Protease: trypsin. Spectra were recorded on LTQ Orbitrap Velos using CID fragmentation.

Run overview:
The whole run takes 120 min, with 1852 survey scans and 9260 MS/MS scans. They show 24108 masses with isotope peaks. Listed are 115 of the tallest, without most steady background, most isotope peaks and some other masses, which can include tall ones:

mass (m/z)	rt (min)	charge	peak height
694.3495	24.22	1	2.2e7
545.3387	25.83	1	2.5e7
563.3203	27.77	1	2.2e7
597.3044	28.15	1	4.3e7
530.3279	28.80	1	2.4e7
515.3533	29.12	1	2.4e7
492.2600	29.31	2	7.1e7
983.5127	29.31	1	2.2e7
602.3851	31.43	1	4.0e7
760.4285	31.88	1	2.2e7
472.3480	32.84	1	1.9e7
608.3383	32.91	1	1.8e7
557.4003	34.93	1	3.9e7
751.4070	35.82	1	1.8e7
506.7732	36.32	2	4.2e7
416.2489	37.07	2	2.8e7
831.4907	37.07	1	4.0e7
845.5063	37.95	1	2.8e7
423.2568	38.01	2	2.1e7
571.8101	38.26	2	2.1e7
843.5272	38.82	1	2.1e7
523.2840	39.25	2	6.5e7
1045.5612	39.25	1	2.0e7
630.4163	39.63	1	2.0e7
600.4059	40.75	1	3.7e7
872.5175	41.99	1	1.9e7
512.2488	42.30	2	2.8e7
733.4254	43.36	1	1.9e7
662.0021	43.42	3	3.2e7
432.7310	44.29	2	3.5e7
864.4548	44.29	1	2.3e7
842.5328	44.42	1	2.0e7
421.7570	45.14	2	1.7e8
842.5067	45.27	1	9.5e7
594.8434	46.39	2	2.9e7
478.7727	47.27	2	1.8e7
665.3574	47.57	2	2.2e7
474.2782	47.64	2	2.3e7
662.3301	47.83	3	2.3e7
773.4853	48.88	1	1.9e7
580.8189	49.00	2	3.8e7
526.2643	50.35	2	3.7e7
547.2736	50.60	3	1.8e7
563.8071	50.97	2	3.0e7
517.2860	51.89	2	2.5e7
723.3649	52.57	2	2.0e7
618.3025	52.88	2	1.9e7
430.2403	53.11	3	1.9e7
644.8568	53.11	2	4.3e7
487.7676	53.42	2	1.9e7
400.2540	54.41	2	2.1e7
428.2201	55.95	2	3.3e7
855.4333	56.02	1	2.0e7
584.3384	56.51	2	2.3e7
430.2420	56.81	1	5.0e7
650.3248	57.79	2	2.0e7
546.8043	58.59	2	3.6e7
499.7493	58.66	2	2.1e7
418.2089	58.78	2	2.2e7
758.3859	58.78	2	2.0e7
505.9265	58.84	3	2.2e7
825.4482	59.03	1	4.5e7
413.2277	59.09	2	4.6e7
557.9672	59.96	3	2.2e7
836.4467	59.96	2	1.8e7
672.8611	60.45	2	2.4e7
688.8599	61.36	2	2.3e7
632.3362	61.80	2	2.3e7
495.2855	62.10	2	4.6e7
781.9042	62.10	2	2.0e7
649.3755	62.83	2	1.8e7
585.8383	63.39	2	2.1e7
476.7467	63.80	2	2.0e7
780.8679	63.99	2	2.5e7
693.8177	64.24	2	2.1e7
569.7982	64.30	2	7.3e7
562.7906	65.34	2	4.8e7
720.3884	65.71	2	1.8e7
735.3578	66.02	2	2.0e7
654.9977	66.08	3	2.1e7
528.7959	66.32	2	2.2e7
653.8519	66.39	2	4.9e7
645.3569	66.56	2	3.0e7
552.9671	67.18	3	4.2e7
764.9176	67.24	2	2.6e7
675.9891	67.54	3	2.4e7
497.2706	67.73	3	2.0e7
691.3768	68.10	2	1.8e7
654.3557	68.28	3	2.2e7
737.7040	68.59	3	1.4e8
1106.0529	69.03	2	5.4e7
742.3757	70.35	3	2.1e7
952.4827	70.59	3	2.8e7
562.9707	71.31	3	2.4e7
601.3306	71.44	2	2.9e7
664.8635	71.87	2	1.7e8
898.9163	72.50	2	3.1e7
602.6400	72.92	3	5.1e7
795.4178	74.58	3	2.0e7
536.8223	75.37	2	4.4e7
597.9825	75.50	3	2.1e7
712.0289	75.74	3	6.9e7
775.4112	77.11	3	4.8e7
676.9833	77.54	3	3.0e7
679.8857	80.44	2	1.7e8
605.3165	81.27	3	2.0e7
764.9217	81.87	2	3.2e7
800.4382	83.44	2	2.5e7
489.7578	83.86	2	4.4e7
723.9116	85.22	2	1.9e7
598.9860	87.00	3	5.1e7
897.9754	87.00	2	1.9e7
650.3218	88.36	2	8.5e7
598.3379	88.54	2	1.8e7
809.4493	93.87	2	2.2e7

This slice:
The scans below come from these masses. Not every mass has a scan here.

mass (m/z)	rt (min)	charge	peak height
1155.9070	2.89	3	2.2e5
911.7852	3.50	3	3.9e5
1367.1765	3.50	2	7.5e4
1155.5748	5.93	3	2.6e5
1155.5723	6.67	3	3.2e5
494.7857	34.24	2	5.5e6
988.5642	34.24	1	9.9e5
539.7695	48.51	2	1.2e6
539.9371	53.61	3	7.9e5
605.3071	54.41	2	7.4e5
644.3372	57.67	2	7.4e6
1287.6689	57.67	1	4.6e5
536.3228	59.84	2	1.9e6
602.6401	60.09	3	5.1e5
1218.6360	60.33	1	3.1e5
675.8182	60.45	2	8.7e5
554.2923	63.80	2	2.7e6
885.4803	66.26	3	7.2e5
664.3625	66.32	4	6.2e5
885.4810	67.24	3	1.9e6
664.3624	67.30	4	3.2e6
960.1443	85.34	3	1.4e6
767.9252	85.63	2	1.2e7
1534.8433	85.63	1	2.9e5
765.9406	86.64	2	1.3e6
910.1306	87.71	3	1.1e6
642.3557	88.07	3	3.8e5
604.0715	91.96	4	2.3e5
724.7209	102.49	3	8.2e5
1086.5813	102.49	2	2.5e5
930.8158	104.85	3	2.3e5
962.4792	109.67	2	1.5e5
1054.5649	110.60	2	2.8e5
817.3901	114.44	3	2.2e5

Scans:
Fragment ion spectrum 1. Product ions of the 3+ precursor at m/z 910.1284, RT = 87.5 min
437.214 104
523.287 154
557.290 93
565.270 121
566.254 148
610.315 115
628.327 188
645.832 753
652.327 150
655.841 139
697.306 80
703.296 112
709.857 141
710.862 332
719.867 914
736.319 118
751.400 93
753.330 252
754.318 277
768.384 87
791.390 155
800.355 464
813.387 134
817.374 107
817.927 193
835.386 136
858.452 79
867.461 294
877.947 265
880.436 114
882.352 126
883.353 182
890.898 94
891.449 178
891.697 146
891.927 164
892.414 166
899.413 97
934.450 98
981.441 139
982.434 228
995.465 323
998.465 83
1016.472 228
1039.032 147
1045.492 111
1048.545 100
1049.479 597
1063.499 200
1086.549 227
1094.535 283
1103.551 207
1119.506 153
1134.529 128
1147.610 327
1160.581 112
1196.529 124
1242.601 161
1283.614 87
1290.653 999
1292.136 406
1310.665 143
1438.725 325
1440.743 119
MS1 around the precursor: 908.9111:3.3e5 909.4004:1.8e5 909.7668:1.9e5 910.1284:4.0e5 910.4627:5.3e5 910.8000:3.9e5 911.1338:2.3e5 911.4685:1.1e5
Peak assignments:
m/z 1290.653: y11
m/z 719.867: b14^2
m/z 645.832: y11^2
m/z 710.862: b14-H2O^2
m/z 1147.610: b12
m/z 1438.725: b14
m/z 995.465: y8
m/z 867.461: b17^2
m/z 1094.535: y9
m/z 1086.549: y19^2
m/z 1103.551: b21^2
m/z 817.927: b16^2
m/z 791.390: y13^2
m/z 523.287: y4
m/z 652.327: y5
m/z 1039.032: b20^2
m/z 1310.665: b13
m/z 709.857: y12^2
m/z 655.841: b13^2
m/z 880.436: y7
m/z 1160.581: b22^2
m/z 1048.545: b11
m/z 557.290: b6
m/z 751.400: y6
m/z 768.384: b15^2
m/z 858.452: b17-H2O^2
Best hit: ADIGSLPGHTVVYQPVVDEVENYVK
Match confidence: 99%

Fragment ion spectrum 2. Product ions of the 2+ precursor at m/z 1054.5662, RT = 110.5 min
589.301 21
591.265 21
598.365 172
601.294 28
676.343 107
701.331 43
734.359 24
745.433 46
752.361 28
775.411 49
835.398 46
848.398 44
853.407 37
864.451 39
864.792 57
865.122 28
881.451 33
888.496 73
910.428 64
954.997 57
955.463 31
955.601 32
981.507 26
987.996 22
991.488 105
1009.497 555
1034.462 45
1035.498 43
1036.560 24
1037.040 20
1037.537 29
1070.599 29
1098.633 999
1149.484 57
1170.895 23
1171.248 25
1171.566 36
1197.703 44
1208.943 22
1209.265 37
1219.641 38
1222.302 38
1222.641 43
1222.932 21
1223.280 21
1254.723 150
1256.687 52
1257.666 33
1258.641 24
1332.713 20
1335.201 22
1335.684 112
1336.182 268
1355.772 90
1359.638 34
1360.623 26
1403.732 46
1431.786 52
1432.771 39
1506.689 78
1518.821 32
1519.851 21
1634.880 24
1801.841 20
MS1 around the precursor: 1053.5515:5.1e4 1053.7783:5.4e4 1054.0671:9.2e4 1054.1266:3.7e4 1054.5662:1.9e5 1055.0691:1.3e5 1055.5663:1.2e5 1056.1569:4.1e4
Peak assignments:
m/z 1098.633: y10
m/z 1009.497: b9
m/z 1254.723: y12
m/z 676.343: y6
m/z 991.488: b9-H2O
m/z 1355.772: y13
m/z 888.496: y8
m/z 910.428: b8
m/z 954.997: y17^2
m/z 1431.786: b13
m/z 775.411: y7
m/z 835.398: b7-H2O
m/z 1197.703: y11
m/z 1219.641: b11
m/z 853.407: b7
m/z 1518.821: y14
m/z 752.361: b6
m/z 981.507: a9
m/z 589.301: b5
m/z 1332.713: b12
Best hit: VVFQDYTGVPILVDLAAMR with an M+1 precursor
Match confidence: 99%

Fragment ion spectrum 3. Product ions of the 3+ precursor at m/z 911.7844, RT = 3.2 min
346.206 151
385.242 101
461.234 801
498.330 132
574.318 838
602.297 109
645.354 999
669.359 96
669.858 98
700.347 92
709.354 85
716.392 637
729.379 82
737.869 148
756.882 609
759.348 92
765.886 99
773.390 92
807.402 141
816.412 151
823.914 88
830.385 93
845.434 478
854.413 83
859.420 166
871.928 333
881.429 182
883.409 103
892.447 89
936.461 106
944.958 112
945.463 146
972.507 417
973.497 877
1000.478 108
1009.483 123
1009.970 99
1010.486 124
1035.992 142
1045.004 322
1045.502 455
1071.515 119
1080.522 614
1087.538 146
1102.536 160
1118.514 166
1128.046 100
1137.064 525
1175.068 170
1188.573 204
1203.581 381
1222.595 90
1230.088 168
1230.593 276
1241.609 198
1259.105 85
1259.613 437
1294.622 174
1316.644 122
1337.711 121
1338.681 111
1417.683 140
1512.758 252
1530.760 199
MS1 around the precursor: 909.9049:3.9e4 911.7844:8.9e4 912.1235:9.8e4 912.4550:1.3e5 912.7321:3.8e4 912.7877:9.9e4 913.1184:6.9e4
Peak assignments:
m/z 645.354: y7
m/z 973.497: y11
m/z 574.318: y6
m/z 461.234: y5
m/z 716.392: y8
m/z 845.434: y9
m/z 1259.613: b12
m/z 972.507: b9
m/z 1203.581: y13
m/z 1512.758: b15-H2O
m/z 1188.573: b11
m/z 1530.760: b15
m/z 1241.609: b12-H2O
m/z 881.429: y19^2
m/z 1175.068: y24^2
m/z 859.420: b8
m/z 1118.514: y23^2
m/z 1102.536: y12
m/z 346.206: y4
m/z 737.869: y16^2
m/z 1087.538: b10
m/z 1417.683: b14
m/z 498.330: b5
m/z 1316.644: b13
m/z 602.297: y13^2
m/z 385.242: b4
m/z 773.390: y17^2
m/z 700.347: y15-H2O^2
m/z 1222.595: y25-H2O^2
m/z 823.914: y18^2
m/z 709.354: y15^2
Best hit: TAVILDDMIDTAGTITQ(+0.98)GAQ(+0.98)AAIDAGAK
Match confidence: 99%

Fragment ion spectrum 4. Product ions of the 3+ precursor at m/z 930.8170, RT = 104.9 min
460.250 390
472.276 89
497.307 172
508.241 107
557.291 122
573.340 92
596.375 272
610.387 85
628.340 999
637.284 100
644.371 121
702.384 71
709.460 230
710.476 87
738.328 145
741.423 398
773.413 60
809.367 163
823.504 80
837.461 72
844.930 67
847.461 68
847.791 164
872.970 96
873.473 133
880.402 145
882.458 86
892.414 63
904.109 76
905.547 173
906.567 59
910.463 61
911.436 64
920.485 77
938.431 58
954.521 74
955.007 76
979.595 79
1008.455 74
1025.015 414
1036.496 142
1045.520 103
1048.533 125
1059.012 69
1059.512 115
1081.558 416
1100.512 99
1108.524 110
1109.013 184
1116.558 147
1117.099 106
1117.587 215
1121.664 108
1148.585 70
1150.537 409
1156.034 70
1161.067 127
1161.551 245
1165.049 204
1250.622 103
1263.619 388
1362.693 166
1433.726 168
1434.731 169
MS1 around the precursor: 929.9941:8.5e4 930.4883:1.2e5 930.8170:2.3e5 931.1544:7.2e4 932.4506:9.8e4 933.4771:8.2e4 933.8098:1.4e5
Peak assignments:
m/z 628.340: y5
m/z 741.423: y6
m/z 1116.558: b10
m/z 873.473: y15^2 13C
m/z 557.291: b5
m/z 1117.099: y19^2
m/z 1045.520: b9
m/z 872.970: y15^2
m/z 882.458: b8
m/z 837.461: y14^2
Best hit: VTDIQPEVYAPYQIAFNVLPQIDR with an M+1 precursor
Match confidence: 90%

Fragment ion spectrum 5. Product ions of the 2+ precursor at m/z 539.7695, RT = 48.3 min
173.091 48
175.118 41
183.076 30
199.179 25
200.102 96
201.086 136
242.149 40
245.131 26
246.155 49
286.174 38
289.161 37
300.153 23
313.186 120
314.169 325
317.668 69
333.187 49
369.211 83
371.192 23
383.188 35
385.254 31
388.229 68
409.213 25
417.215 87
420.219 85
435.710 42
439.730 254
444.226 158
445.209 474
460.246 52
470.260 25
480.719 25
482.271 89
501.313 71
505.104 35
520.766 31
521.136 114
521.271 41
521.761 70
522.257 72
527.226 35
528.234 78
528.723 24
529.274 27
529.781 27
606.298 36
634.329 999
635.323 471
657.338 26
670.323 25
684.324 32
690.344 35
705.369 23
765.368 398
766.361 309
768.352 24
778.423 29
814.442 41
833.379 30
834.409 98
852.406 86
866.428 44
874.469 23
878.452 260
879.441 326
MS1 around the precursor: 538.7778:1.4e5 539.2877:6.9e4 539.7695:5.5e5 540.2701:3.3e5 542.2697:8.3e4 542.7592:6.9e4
Peak assignments:
m/z 634.329: y5
m/z 445.209: b4
m/z 765.368: y6
m/z 314.169: b3
m/z 878.452: y7
m/z 439.730: y7^2
m/z 201.086: b2
m/z 417.215: a4
m/z 317.668: y5^2
m/z 246.155: y2
m/z 173.091: a2
m/z 175.118: y1
m/z 286.174: a3
m/z 383.188: y6^2
m/z 183.076: b2-H2O
m/z 833.379: b7
m/z 245.131: int(IM)
m/z 670.323: b6
m/z 409.213: y3
Best hit: AQ(+0.98)IMPQYAR
Match confidence: 99%

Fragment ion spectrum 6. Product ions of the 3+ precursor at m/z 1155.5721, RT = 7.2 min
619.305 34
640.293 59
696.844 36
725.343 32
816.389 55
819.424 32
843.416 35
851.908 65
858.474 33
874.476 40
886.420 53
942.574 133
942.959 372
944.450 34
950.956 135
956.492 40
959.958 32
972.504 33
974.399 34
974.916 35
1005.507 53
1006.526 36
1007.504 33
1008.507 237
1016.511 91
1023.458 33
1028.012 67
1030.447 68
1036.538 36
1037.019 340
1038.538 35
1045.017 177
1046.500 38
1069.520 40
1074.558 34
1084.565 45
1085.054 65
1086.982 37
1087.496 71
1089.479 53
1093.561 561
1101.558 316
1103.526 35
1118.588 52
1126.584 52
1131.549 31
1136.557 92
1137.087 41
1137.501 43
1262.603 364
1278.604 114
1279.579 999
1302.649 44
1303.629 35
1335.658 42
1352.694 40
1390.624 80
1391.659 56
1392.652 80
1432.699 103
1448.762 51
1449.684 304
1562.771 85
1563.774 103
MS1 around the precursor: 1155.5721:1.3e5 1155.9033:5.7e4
Peak assignments:
m/z 1279.579: y11
m/z 1449.684: y13
m/z 1563.774: y14 13C
m/z 1562.771: y14
m/z 1390.624: b14
m/z 1392.652: y12
m/z 640.293: y11^2
m/z 1089.479: b11
m/z 1302.649: y25-NH3^2
m/z 1352.694: y26-H2O^2
m/z 696.844: y12^2
m/z 619.305: y5
m/z 725.343: y13^2
m/z 819.424: y7
Best hit: EVGGTDLATNMAMVGAIASILGIPSM(+15.99)ESLEQ(+0.98)SVR
Match confidence: 35%
Alternatives: EVGGTDLATNMAMVGAIASILGIPSM(+15.99)ESLEQSVR(+0.98) (confidence 20%)
Too few site-determining ions to place the modification firmly.

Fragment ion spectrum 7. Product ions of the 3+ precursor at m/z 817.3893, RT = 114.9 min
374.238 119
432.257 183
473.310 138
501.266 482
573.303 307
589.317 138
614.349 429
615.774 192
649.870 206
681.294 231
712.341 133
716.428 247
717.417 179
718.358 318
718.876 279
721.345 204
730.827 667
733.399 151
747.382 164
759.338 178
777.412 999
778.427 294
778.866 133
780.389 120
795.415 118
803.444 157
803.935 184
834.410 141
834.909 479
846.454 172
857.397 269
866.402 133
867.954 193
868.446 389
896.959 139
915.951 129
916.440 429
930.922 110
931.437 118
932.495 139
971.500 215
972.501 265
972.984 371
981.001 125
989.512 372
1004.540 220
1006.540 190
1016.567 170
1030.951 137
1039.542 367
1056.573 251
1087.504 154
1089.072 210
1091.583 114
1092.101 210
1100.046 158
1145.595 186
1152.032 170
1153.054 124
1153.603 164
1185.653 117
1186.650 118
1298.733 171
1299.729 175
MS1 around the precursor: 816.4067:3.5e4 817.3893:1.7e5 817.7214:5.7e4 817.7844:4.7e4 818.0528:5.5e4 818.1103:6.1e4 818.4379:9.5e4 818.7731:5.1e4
Peak assignments:
m/z 730.827: b12^2
m/z 989.512: y9
m/z 718.358: y6
m/z 857.397: b15-H2O^2
m/z 972.501: y9-H2O 13C
m/z 681.294: b11^2
m/z 971.500: y9-H2O
m/z 615.774: b10^2
m/z 759.338: b13^2
m/z 1152.032: b20^2
m/z 1087.504: b19^2
m/z 932.495: y8
m/z 589.317: y5
m/z 866.402: b15^2
m/z 930.922: b16^2
Best hit: HDELPEQAFYMVGTIEEALEK with an M+1 precursor
Match confidence: 85%

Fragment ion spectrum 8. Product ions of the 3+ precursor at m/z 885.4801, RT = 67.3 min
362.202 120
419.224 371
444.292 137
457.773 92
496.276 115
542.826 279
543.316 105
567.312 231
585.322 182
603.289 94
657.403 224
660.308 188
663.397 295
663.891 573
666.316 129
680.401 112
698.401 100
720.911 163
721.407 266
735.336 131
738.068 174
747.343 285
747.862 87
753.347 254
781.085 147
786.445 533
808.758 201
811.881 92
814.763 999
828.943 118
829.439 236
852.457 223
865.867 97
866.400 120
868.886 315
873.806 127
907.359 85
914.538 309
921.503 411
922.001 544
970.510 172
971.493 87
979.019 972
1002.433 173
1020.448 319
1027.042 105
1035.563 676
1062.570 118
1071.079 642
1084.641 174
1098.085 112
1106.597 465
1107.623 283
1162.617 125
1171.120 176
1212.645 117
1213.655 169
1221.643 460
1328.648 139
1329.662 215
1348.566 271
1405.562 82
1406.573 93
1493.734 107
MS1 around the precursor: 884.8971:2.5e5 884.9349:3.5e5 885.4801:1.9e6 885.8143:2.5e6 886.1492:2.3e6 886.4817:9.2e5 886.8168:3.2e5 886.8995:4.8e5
Peak assignments:
m/z 814.763: y23^3
m/z 979.019: y18^2
m/z 1035.563: y19^2
m/z 1071.079: y20^2
m/z 922.001: y17^2 13C
m/z 786.445: y7
m/z 1106.597: y21^2
m/z 1221.643: y23^2
m/z 921.503: y17^2
m/z 914.538: y8
m/z 663.397: y12^2
m/z 542.826: y10^2
m/z 721.407: y13^2 13C
m/z 567.312: b6-H2O
m/z 657.403: y6
m/z 852.457: y24^3
m/z 585.322: b6
m/z 1171.120: y22^2
m/z 1084.641: y10
m/z 970.510: y18-NH3^2
m/z 720.911: y13^2
m/z 781.085: y22^3
m/z 444.292: y4
m/z 1162.617: b22^2
m/z 1062.570: y20-NH3^2
m/z 828.943: y15^2
m/z 1212.645: y23-H2O^2
m/z 496.276: b5-H2O
m/z 680.401: b7-H2O
m/z 1098.085: y21-NH3^2
m/z 1027.042: y19-NH3^2
m/z 698.401: b7
m/z 457.773: y8^2
Best hit: VLTEAAIN(+0.98)GKTDDLQGLKENVIVGR
Match confidence: 70%
Alternatives: VLTEAAINGKTDDLQ(+0.98)GLKENVIVGR (confidence 20%)
Too few site-determining ions to place the modification firmly.

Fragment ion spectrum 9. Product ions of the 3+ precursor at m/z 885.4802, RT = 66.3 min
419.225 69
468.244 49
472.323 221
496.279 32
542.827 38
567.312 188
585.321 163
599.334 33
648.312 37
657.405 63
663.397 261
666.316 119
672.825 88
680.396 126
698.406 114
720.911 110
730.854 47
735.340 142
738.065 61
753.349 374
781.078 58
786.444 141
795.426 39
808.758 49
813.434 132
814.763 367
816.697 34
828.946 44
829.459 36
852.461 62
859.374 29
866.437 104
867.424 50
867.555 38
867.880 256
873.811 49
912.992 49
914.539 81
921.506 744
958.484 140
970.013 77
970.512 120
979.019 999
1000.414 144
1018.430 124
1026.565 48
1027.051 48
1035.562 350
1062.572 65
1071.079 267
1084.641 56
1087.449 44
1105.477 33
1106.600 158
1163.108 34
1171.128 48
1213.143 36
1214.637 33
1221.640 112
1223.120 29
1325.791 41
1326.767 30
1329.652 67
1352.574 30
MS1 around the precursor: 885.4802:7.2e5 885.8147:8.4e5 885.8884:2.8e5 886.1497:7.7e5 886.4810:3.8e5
Peak assignments:
m/z 979.019: y18^2
m/z 921.506: y17^2
m/z 814.763: y23^3
m/z 1035.562: y19^2
m/z 1071.079: y20^2
m/z 663.397: y12^2
m/z 567.312: b6-H2O
m/z 585.321: b6
m/z 1106.600: y21^2
m/z 786.444: y7
m/z 813.434: b8
m/z 680.396: b7-H2O
m/z 970.512: y18-NH3^2
m/z 698.406: b7
m/z 1221.640: y23^2
m/z 720.911: y13^2
m/z 914.539: y8
m/z 970.013: y18-H2O^2
m/z 1329.652: b13
m/z 1062.572: y20-NH3^2
m/z 657.405: y6
m/z 852.461: y24^3
m/z 781.078: y22^3
m/z 1084.641: y10
m/z 912.992: y17-NH3^2
m/z 1171.128: y22^2
m/z 1026.565: y19-H2O^2
m/z 1027.051: y19-NH3^2
m/z 828.946: y15^2
m/z 1325.791: y12
m/z 795.426: b8-H2O
m/z 542.827: y10^2
m/z 496.279: b5-H2O
Best hit: VLTEAAIN(+0.98)GKTDDLQGLKENVIVGR
Match confidence: 99%

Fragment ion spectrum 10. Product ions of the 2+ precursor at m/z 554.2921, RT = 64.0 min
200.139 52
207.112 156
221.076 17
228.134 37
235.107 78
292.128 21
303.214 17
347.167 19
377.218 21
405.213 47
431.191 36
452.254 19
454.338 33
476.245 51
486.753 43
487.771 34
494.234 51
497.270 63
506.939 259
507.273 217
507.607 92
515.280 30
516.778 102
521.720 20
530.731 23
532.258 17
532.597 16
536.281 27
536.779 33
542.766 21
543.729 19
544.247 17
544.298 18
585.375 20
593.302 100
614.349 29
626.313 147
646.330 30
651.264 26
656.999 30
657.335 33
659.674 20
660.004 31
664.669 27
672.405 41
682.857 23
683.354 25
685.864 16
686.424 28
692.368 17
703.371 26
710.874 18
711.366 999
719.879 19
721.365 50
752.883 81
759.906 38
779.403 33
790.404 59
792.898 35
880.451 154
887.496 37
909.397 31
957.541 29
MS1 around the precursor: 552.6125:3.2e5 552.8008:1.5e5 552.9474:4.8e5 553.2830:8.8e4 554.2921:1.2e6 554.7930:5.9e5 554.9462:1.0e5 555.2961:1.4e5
Peak assignments:
m/z 790.404: y7
m/z 476.245: y4
m/z 405.213: b4
m/z 703.371: y6
m/z 377.218: a4
Best hit: FGLSNIDSVR
Match confidence: 90%

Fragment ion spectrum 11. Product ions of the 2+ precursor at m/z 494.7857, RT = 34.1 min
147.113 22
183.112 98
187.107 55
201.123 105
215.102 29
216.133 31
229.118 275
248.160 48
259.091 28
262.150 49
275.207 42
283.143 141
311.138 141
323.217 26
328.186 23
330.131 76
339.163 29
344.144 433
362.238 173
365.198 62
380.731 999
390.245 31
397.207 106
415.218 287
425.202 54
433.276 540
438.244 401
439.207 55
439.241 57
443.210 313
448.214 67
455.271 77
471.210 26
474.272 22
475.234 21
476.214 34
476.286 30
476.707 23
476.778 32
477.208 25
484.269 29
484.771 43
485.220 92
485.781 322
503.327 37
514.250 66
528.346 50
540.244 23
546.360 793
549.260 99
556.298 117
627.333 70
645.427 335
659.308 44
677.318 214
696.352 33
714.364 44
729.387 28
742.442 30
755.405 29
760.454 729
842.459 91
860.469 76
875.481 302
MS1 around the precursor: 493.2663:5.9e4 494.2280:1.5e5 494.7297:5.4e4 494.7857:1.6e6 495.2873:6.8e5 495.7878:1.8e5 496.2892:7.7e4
Peak assignments:
m/z 380.731: y7^2
m/z 546.360: y5
m/z 760.454: y7
m/z 433.276: y4
m/z 344.144: b3
m/z 438.244: y8^2
m/z 645.427: y6
m/z 485.781: parent-H2O^2
m/z 443.210: b4
m/z 875.481: y8
m/z 415.218: a4
m/z 229.118: b2
m/z 362.238: y3
m/z 556.298: b5
m/z 201.123: a2
m/z 842.459: b8
m/z 330.131: int(DDV)
m/z 627.333: b6
m/z 187.107: int(DV-CO)
m/z 425.202: b4-H2O
m/z 528.346: y5-H2O
m/z 714.364: b7
m/z 275.207: y2
m/z 696.352: b7-H2O
m/z 216.133: int(SK)
m/z 742.442: y7-H2O
m/z 215.102: int(DV)
m/z 323.217: y6^2
m/z 328.186: int(DVI)
m/z 147.113: y1
Best hit: IDDVIASKK
Match confidence: 99%

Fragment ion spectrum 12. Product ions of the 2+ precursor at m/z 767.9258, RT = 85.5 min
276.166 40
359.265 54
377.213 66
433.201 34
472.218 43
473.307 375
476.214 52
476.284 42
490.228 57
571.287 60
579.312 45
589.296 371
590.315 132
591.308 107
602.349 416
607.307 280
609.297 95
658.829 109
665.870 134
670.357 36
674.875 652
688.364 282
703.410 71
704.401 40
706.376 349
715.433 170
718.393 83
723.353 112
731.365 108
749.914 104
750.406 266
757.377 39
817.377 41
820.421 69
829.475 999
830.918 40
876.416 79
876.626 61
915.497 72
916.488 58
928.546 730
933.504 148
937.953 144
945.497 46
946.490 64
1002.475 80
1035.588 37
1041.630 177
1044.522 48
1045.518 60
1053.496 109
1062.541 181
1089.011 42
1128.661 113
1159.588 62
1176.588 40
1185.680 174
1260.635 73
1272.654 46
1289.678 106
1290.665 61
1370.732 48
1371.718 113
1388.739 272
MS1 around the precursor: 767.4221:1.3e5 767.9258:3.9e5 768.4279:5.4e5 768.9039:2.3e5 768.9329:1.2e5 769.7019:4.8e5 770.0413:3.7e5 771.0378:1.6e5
Peak assignments:
m/z 829.475: y7
m/z 928.546: y8
m/z 674.875: y12^2
m/z 602.349: y5
m/z 473.307: y4
m/z 589.296: b6-H2O
m/z 706.376: b7
m/z 688.364: b7-H2O
m/z 607.307: b6
m/z 1388.739: b13
m/z 1062.541: b10
m/z 1041.630: y9
m/z 1185.680: y11
m/z 715.433: y6
m/z 933.504: b9
m/z 665.870: y12-H2O^2
m/z 1128.661: y10
m/z 1371.718: b13-NH3
m/z 1289.678: b12
m/z 718.393: y13^2
m/z 915.497: b9-H2O
m/z 820.421: b8
m/z 1045.518: b10-NH3
m/z 359.265: y3
m/z 476.214: b5-H2O
m/z 1370.732: b13-H2O
m/z 1272.654: b12-NH3
m/z 579.312: a6
m/z 1176.588: b11
Best hit: VSYGSLVNIENLVK
Match confidence: 99%

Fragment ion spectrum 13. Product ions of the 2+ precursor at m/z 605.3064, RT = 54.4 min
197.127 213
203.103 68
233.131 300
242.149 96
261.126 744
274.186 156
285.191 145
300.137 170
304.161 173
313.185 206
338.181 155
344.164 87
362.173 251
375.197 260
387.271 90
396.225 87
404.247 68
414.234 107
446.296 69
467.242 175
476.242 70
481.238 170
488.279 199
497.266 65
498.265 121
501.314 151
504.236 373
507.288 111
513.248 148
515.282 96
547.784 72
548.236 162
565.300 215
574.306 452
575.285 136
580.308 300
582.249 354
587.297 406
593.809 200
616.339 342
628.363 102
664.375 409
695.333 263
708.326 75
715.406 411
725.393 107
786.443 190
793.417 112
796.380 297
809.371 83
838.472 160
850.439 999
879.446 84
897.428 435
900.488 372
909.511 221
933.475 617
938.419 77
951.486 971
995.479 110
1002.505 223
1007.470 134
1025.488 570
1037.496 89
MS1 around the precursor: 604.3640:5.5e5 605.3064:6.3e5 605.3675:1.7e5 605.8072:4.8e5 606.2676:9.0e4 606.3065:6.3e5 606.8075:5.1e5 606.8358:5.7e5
Peak assignments:
m/z 1025.488: y9
m/z 897.428: y7
m/z 582.249: y4
m/z 796.380: y6
m/z 695.333: y5
m/z 313.185: b4
m/z 338.181: y2
m/z 513.248: y9^2
m/z 285.191: a4
m/z 1007.470: y9-H2O
m/z 414.234: b5
m/z 628.363: b7
m/z 242.149: b3
m/z 515.282: b6
m/z 396.225: b5-H2O
m/z 497.266: b6-H2O
Best hit: AIGATTLDEYR
Match confidence: 99%

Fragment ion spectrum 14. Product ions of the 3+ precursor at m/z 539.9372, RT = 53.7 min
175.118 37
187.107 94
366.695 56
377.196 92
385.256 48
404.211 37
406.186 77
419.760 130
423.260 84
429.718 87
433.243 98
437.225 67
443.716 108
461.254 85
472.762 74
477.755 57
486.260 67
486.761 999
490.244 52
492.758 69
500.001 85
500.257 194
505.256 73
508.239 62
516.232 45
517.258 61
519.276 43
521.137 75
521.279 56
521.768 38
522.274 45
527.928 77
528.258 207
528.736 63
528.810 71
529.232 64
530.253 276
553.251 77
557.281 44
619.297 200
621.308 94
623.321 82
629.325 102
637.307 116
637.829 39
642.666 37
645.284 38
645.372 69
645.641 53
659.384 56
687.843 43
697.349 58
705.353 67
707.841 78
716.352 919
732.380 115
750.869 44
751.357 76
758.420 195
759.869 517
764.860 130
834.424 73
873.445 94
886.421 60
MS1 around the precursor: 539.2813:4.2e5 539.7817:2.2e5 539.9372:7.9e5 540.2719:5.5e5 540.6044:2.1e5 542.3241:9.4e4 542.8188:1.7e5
Peak assignments: none made
Best hit: no peptide assigned

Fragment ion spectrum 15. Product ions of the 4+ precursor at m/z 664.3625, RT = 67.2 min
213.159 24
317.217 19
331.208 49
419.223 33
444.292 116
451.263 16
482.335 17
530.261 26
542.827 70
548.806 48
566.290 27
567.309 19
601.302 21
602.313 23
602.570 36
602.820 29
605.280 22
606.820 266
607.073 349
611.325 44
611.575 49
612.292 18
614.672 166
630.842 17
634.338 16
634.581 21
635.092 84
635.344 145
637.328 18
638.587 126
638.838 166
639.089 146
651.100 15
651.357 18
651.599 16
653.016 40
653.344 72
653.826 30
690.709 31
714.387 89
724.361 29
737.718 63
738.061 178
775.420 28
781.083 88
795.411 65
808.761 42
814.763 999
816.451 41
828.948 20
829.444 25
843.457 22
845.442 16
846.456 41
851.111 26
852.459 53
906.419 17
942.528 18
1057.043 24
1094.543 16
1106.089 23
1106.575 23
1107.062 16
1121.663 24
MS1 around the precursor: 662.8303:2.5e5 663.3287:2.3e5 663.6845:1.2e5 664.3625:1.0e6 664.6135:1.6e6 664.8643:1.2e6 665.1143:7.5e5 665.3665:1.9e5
Same neutral mass as scan 9, in a different charge state. Shared peaks include that scan's y10^2, y15^2, y22^3, y23^3 and y24^3.
Peak assignments:
m/z 814.763: y23^3
m/z 738.061: y21^3
m/z 614.672: y17^3
m/z 444.292: y4
m/z 714.387: y20^3
m/z 781.083: y22^3
m/z 542.827: y10^2
m/z 737.718: b21^3
m/z 852.459: y24^3
m/z 331.208: y3
m/z 611.575: y23^4 13C
m/z 611.325: y23^4
m/z 653.016: y18^3
m/z 690.709: y19^3
m/z 775.420: b22^3
m/z 829.444: y15^2 13C
m/z 213.159: b2
m/z 828.948: y15^2
m/z 567.309: b6-H2O
Best hit: VLTEAAIN(+0.98)GKTDDLQGLKENVIVGR
Match confidence: 75%
Alternatives: VLTEAAINGKTDDLQ(+0.98)GLKENVIVGR (confidence 15%)
Too few site-determining ions to place the modification firmly.

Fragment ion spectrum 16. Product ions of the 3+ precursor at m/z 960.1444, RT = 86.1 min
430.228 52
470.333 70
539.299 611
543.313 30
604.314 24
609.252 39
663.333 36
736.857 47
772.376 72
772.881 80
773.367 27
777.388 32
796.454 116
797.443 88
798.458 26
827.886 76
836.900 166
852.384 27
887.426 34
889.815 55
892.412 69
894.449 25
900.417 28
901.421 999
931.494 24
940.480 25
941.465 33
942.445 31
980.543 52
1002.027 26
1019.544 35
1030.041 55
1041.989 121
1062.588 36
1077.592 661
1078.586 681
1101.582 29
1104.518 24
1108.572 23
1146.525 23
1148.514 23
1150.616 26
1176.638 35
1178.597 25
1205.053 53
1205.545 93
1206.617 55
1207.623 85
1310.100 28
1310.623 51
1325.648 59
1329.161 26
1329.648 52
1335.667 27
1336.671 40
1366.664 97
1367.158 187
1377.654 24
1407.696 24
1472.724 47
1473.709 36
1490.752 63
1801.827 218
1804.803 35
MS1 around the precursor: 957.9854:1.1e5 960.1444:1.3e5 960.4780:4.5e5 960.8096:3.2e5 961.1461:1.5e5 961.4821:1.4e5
Peak assignments:
m/z 901.421: b18^2
m/z 1078.586: y10 13C
m/z 1077.592: y10
m/z 539.299: y10^2
m/z 1801.827: b18
m/z 1367.158: b27^2 13C
m/z 836.900: b17^2
m/z 1041.989: b21^2
m/z 796.454: y7
m/z 1366.664: b27^2
m/z 1205.545: b24^2 13C
m/z 772.881: b16^2 13C
m/z 827.886: b17-H2O^2
m/z 772.376: b16^2
m/z 470.333: y4
m/z 892.412: b18-H2O^2
m/z 1325.648: b14
m/z 1206.617: y11
m/z 1205.053: b24^2
m/z 980.543: y9
m/z 736.857: b15^2
m/z 1472.724: b15
m/z 1336.671: y12 13C
m/z 663.333: b14^2
m/z 777.388: y14^2
m/z 1310.100: b26^2
m/z 1335.667: y12
Best hit: ALESGHVAGAAFDVFAEEPPSPDNPLLK
Match confidence: 90%

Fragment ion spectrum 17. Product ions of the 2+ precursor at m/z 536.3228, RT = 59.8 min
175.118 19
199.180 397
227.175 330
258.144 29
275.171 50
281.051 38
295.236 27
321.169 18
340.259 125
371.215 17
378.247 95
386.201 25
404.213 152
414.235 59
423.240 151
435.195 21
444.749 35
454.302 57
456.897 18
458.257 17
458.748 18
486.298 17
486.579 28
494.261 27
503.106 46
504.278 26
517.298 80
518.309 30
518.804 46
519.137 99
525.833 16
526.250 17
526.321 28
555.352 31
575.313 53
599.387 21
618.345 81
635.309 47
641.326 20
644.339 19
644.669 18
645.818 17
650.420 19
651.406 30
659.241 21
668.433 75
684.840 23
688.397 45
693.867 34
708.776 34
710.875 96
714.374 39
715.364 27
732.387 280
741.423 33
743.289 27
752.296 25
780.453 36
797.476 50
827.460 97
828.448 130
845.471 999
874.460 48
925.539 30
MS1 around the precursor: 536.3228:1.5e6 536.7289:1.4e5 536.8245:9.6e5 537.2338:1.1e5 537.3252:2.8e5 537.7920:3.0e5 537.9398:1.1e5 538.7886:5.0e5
Peak assignments:
m/z 845.471: y7
m/z 199.180: a2
m/z 227.175: b2
m/z 732.387: y6
m/z 404.213: y3
m/z 423.240: y7^2
m/z 828.448: y7-NH3
m/z 340.259: b3
m/z 827.460: y7-H2O
m/z 618.345: y5
m/z 517.298: y4
m/z 668.433: b6
m/z 414.235: y7-H2O^2
m/z 454.302: b4
m/z 275.171: y2
m/z 797.476: b7
m/z 714.374: y6-H2O
m/z 780.453: b7-NH3
m/z 555.352: b5
m/z 925.539: b8
m/z 651.406: b6-NH3
m/z 258.144: y2-NH3
m/z 715.364: y6-NH3
m/z 386.201: y3-H2O
m/z 650.420: b6-H2O
Best hit: LILNTLEQK
Match confidence: 99%

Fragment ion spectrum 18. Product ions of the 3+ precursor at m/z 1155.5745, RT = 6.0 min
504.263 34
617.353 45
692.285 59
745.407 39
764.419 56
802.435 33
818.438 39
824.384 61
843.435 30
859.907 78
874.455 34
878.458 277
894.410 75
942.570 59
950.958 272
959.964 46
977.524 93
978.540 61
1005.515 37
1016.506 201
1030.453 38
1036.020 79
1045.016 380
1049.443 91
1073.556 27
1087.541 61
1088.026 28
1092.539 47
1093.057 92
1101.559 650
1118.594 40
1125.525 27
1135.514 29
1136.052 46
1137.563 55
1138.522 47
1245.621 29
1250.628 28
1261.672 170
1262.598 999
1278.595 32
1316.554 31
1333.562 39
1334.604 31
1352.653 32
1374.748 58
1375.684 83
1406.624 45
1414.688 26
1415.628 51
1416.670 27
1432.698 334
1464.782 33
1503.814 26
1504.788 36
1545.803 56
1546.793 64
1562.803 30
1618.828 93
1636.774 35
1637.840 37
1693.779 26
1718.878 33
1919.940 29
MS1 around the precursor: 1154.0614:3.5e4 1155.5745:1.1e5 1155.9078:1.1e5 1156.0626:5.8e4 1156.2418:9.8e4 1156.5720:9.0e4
Peak assignments:
m/z 1262.598: y11
m/z 1432.698: y13
m/z 1375.684: y12
m/z 1546.793: y14 13C
m/z 1545.803: y14
m/z 1406.624: b14
m/z 818.438: y7
m/z 1352.653: y26-NH3^2
m/z 1414.688: y13-H2O
Best hit: EVGGTDLATNM(+15.99)AMVGAIASILGIPSMESLEQSVR with an M+1 precursor
Match confidence: 35%
Alternatives: EVGGTDLATNMAM(+15.99)VGAIASILGIPSMESLEQSVR with an M+1 precursor (confidence 25%)
Too few site-determining ions to place the modification firmly.

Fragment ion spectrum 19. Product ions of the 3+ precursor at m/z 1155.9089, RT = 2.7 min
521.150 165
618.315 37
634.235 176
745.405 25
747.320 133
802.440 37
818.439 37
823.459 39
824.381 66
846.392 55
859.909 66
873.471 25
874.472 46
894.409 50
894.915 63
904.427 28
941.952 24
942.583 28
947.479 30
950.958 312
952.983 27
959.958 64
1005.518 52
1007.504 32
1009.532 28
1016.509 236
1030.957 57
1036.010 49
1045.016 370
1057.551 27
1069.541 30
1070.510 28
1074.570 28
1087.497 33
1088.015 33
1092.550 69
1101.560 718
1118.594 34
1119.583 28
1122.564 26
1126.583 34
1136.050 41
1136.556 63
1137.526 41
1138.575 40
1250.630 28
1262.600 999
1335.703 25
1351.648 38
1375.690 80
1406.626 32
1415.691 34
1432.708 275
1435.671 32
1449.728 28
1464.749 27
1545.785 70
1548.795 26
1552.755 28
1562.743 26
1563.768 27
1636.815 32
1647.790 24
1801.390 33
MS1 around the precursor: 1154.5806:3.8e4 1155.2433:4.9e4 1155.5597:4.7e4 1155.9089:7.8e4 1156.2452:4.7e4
Peak assignments:
m/z 1262.600: y11
m/z 1432.708: y13
m/z 1375.690: y12
m/z 1545.785: y14
m/z 818.439: y7
m/z 618.315: y5
m/z 1415.691: y13-NH3
m/z 1406.626: b14
m/z 947.479: y8
m/z 1552.755: y30-NH3^2
m/z 873.471: y16^2
m/z 1647.790: b17
Best hit: EVGGTDLATNM(+15.99)AMVGAIASILGIPSMESLEQSVR with an M+2 precursor
Match confidence: 50%
Alternatives: EVGGTDLATNMAM(+15.99)VGAIASILGIPSMESLEQSVR with an M+2 precursor (confidence 40%)
Too few site-determining ions to place the modification firmly.

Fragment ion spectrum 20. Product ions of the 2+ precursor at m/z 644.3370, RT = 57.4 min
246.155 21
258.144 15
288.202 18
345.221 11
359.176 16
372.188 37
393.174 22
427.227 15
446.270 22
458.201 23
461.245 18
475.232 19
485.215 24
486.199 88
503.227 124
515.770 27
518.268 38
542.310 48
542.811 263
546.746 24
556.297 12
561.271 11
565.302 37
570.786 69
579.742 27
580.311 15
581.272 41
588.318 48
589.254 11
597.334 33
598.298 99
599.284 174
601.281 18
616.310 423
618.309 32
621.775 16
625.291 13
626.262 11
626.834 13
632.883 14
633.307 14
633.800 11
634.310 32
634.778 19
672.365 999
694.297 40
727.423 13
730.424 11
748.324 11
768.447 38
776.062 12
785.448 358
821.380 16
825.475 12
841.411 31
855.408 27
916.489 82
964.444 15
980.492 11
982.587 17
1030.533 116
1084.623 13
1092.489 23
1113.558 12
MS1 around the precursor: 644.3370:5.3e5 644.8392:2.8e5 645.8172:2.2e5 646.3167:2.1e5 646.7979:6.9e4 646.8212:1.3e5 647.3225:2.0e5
Peak assignments:
m/z 672.365: y6
m/z 616.310: b6
m/z 785.448: y7
m/z 599.284: b6-NH3
m/z 503.227: b5
m/z 1030.533: y9
m/z 598.298: b6-H2O
m/z 486.199: b5-NH3
m/z 916.489: y8
m/z 588.318: a6
m/z 372.188: b4
m/z 565.302: y10^2
m/z 515.770: y9^2
m/z 485.215: b5-H2O
m/z 446.270: y4
m/z 246.155: y2
m/z 475.232: a5
m/z 359.176: int(NML)
m/z 258.144: b3
m/z 556.297: y10-H2O^2
m/z 1113.558: b11
m/z 345.221: y3
Best hit: TGVNMLPETVAR
Match confidence: 99%

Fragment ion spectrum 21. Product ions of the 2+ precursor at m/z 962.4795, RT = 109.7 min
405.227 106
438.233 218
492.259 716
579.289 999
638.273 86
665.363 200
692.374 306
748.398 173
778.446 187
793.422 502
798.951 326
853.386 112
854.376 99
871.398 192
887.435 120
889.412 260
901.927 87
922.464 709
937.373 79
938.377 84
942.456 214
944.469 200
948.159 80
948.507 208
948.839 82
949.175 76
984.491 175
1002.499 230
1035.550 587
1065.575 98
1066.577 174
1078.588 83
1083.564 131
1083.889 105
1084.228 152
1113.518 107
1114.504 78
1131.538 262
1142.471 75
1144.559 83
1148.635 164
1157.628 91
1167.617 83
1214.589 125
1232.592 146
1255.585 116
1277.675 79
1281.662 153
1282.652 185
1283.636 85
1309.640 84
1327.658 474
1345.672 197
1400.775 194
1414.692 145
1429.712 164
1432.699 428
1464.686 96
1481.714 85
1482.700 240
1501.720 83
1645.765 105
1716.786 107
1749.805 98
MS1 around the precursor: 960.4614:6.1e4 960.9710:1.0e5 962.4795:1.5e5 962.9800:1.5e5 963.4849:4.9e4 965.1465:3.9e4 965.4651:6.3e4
Peak assignments:
m/z 579.289: y5
m/z 492.259: y4
m/z 922.464: y8
m/z 1035.550: y9
m/z 793.422: y7
m/z 1327.658: b12-H2O
m/z 1432.699: b13
m/z 692.374: y6
m/z 1131.538: b10
m/z 889.412: b8
m/z 1002.499: b9
m/z 1345.672: b12
m/z 871.398: b8-H2O
m/z 984.491: b9-H2O
m/z 1148.635: y10
m/z 1232.592: b11
m/z 1414.692: b13-H2O
m/z 405.227: y3
m/z 1501.720: b14-H2O
m/z 1277.675: y11
Best hit: STLTDEEIIETISSMVR
Match confidence: 99%

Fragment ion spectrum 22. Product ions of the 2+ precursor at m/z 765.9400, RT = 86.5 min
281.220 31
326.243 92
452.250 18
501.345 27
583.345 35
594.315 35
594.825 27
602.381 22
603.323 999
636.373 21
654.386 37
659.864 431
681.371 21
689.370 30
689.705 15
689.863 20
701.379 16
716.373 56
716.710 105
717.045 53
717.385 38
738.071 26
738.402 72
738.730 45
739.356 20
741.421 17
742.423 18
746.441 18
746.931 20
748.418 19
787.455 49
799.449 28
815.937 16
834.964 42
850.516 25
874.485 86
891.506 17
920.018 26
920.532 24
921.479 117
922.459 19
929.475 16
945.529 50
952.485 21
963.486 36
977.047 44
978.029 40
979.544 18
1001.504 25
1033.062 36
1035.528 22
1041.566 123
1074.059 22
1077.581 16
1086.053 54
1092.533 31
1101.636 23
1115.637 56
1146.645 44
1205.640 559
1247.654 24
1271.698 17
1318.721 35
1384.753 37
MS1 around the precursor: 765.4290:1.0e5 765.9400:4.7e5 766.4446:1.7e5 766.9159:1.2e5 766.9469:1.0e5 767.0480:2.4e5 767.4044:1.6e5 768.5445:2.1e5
Peak assignments:
m/z 603.323: y10^2
m/z 1205.640: y10
m/z 659.864: y11^2
m/z 326.243: b3
m/z 1384.753: b12
m/z 1318.721: y11
m/z 594.315: y10-H2O^2
m/z 501.345: y4
m/z 850.516: y7
m/z 602.381: y5
m/z 681.371: b6
m/z 979.544: y8
m/z 1271.698: b11
Best hit: VLLPEETFTQIIK
Match confidence: 99%

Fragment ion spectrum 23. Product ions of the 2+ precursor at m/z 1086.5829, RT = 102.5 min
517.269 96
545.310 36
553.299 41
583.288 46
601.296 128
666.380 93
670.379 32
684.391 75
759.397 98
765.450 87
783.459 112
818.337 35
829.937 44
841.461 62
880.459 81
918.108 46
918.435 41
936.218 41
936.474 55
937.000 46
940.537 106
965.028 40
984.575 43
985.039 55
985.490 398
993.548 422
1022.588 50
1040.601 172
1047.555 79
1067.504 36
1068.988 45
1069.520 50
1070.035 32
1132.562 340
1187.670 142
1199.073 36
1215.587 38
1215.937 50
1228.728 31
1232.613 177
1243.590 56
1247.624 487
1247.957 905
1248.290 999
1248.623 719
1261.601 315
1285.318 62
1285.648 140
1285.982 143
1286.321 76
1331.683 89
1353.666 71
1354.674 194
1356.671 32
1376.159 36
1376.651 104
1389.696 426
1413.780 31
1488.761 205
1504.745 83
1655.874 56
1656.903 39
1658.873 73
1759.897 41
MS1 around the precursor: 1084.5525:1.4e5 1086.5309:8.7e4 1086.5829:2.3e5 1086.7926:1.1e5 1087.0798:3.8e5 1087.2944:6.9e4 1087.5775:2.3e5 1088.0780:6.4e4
Peak assignments:
m/z 1389.696: y12
m/z 993.548: y18^2
m/z 985.490: y9
m/z 1132.562: y10
m/z 1261.601: y11
m/z 1488.761: y13
m/z 1040.601: b10
m/z 1187.670: b11
m/z 783.459: b8
m/z 759.397: y7
m/z 517.269: y5
m/z 666.380: b7-H2O
m/z 765.450: b8-H2O
m/z 880.459: y16^2
m/z 684.391: b7
m/z 1658.873: y15
m/z 1655.874: b15
m/z 1243.590: y11-H2O
m/z 985.039: y18-NH3^2
m/z 1022.588: b10-H2O
m/z 937.000: y17^2
m/z 829.937: y15^2
m/z 1759.897: y16
m/z 553.299: b6-H2O
Best hit: ADLLTGLVKEFPELEGEVGR
Match confidence: 99%

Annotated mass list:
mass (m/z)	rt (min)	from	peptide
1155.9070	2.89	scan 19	EVGGTDLATNM(+15.99)AMVGAIASILGIPSMESLEQSVR with an M+2 precursor (site uncertain)
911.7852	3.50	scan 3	TAVILDDMIDTAGTITQ(+0.98)GAQ(+0.98)AAIDAGAK
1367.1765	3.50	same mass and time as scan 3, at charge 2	TAVILDDMIDTAGTITQ(+0.98)GAQ(+0.98)AAIDAGAK
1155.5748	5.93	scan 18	EVGGTDLATNM(+15.99)AMVGAIASILGIPSMESLEQSVR with an M+1 precursor (only a guess)
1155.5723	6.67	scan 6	EVGGTDLATNMAMVGAIASILGIPSM(+15.99)ESLEQ(+0.98)SVR (only a guess)
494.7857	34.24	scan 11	IDDVIASKK
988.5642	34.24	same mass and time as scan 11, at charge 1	IDDVIASKK
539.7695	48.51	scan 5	AQ(+0.98)IMPQYAR
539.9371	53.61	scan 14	unassigned
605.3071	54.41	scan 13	AIGATTLDEYR
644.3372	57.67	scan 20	TGVNMLPETVAR
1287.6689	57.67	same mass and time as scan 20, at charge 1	TGVNMLPETVAR
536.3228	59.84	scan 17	LILNTLEQK
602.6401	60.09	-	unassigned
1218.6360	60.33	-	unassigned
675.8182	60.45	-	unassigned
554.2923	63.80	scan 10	FGLSNIDSVR
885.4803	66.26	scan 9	VLTEAAIN(+0.98)GKTDDLQGLKENVIVGR
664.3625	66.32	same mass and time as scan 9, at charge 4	VLTEAAIN(+0.98)GKTDDLQGLKENVIVGR
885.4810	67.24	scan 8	VLTEAAIN(+0.98)GKTDDLQGLKENVIVGR (site uncertain)
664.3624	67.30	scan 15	VLTEAAIN(+0.98)GKTDDLQGLKENVIVGR (site uncertain)
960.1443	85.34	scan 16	ALESGHVAGAAFDVFAEEPPSPDNPLLK
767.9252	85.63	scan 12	VSYGSLVNIENLVK
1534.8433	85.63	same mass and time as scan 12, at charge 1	VSYGSLVNIENLVK
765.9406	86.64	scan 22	VLLPEETFTQIIK
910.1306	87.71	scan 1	ADIGSLPGHTVVYQPVVDEVENYVK
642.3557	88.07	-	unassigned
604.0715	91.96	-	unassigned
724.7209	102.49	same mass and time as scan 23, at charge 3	ADLLTGLVKEFPELEGEVGR
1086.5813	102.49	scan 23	ADLLTGLVKEFPELEGEVGR
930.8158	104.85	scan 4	VTDIQPEVYAPYQIAFNVLPQIDR with an M+1 precursor
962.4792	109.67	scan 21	STLTDEEIIETISSMVR
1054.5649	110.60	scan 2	VVFQDYTGVPILVDLAAMR with an M+1 precursor
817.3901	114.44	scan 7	HDELPEQAFYMVGTIEEALEK with an M+1 precursor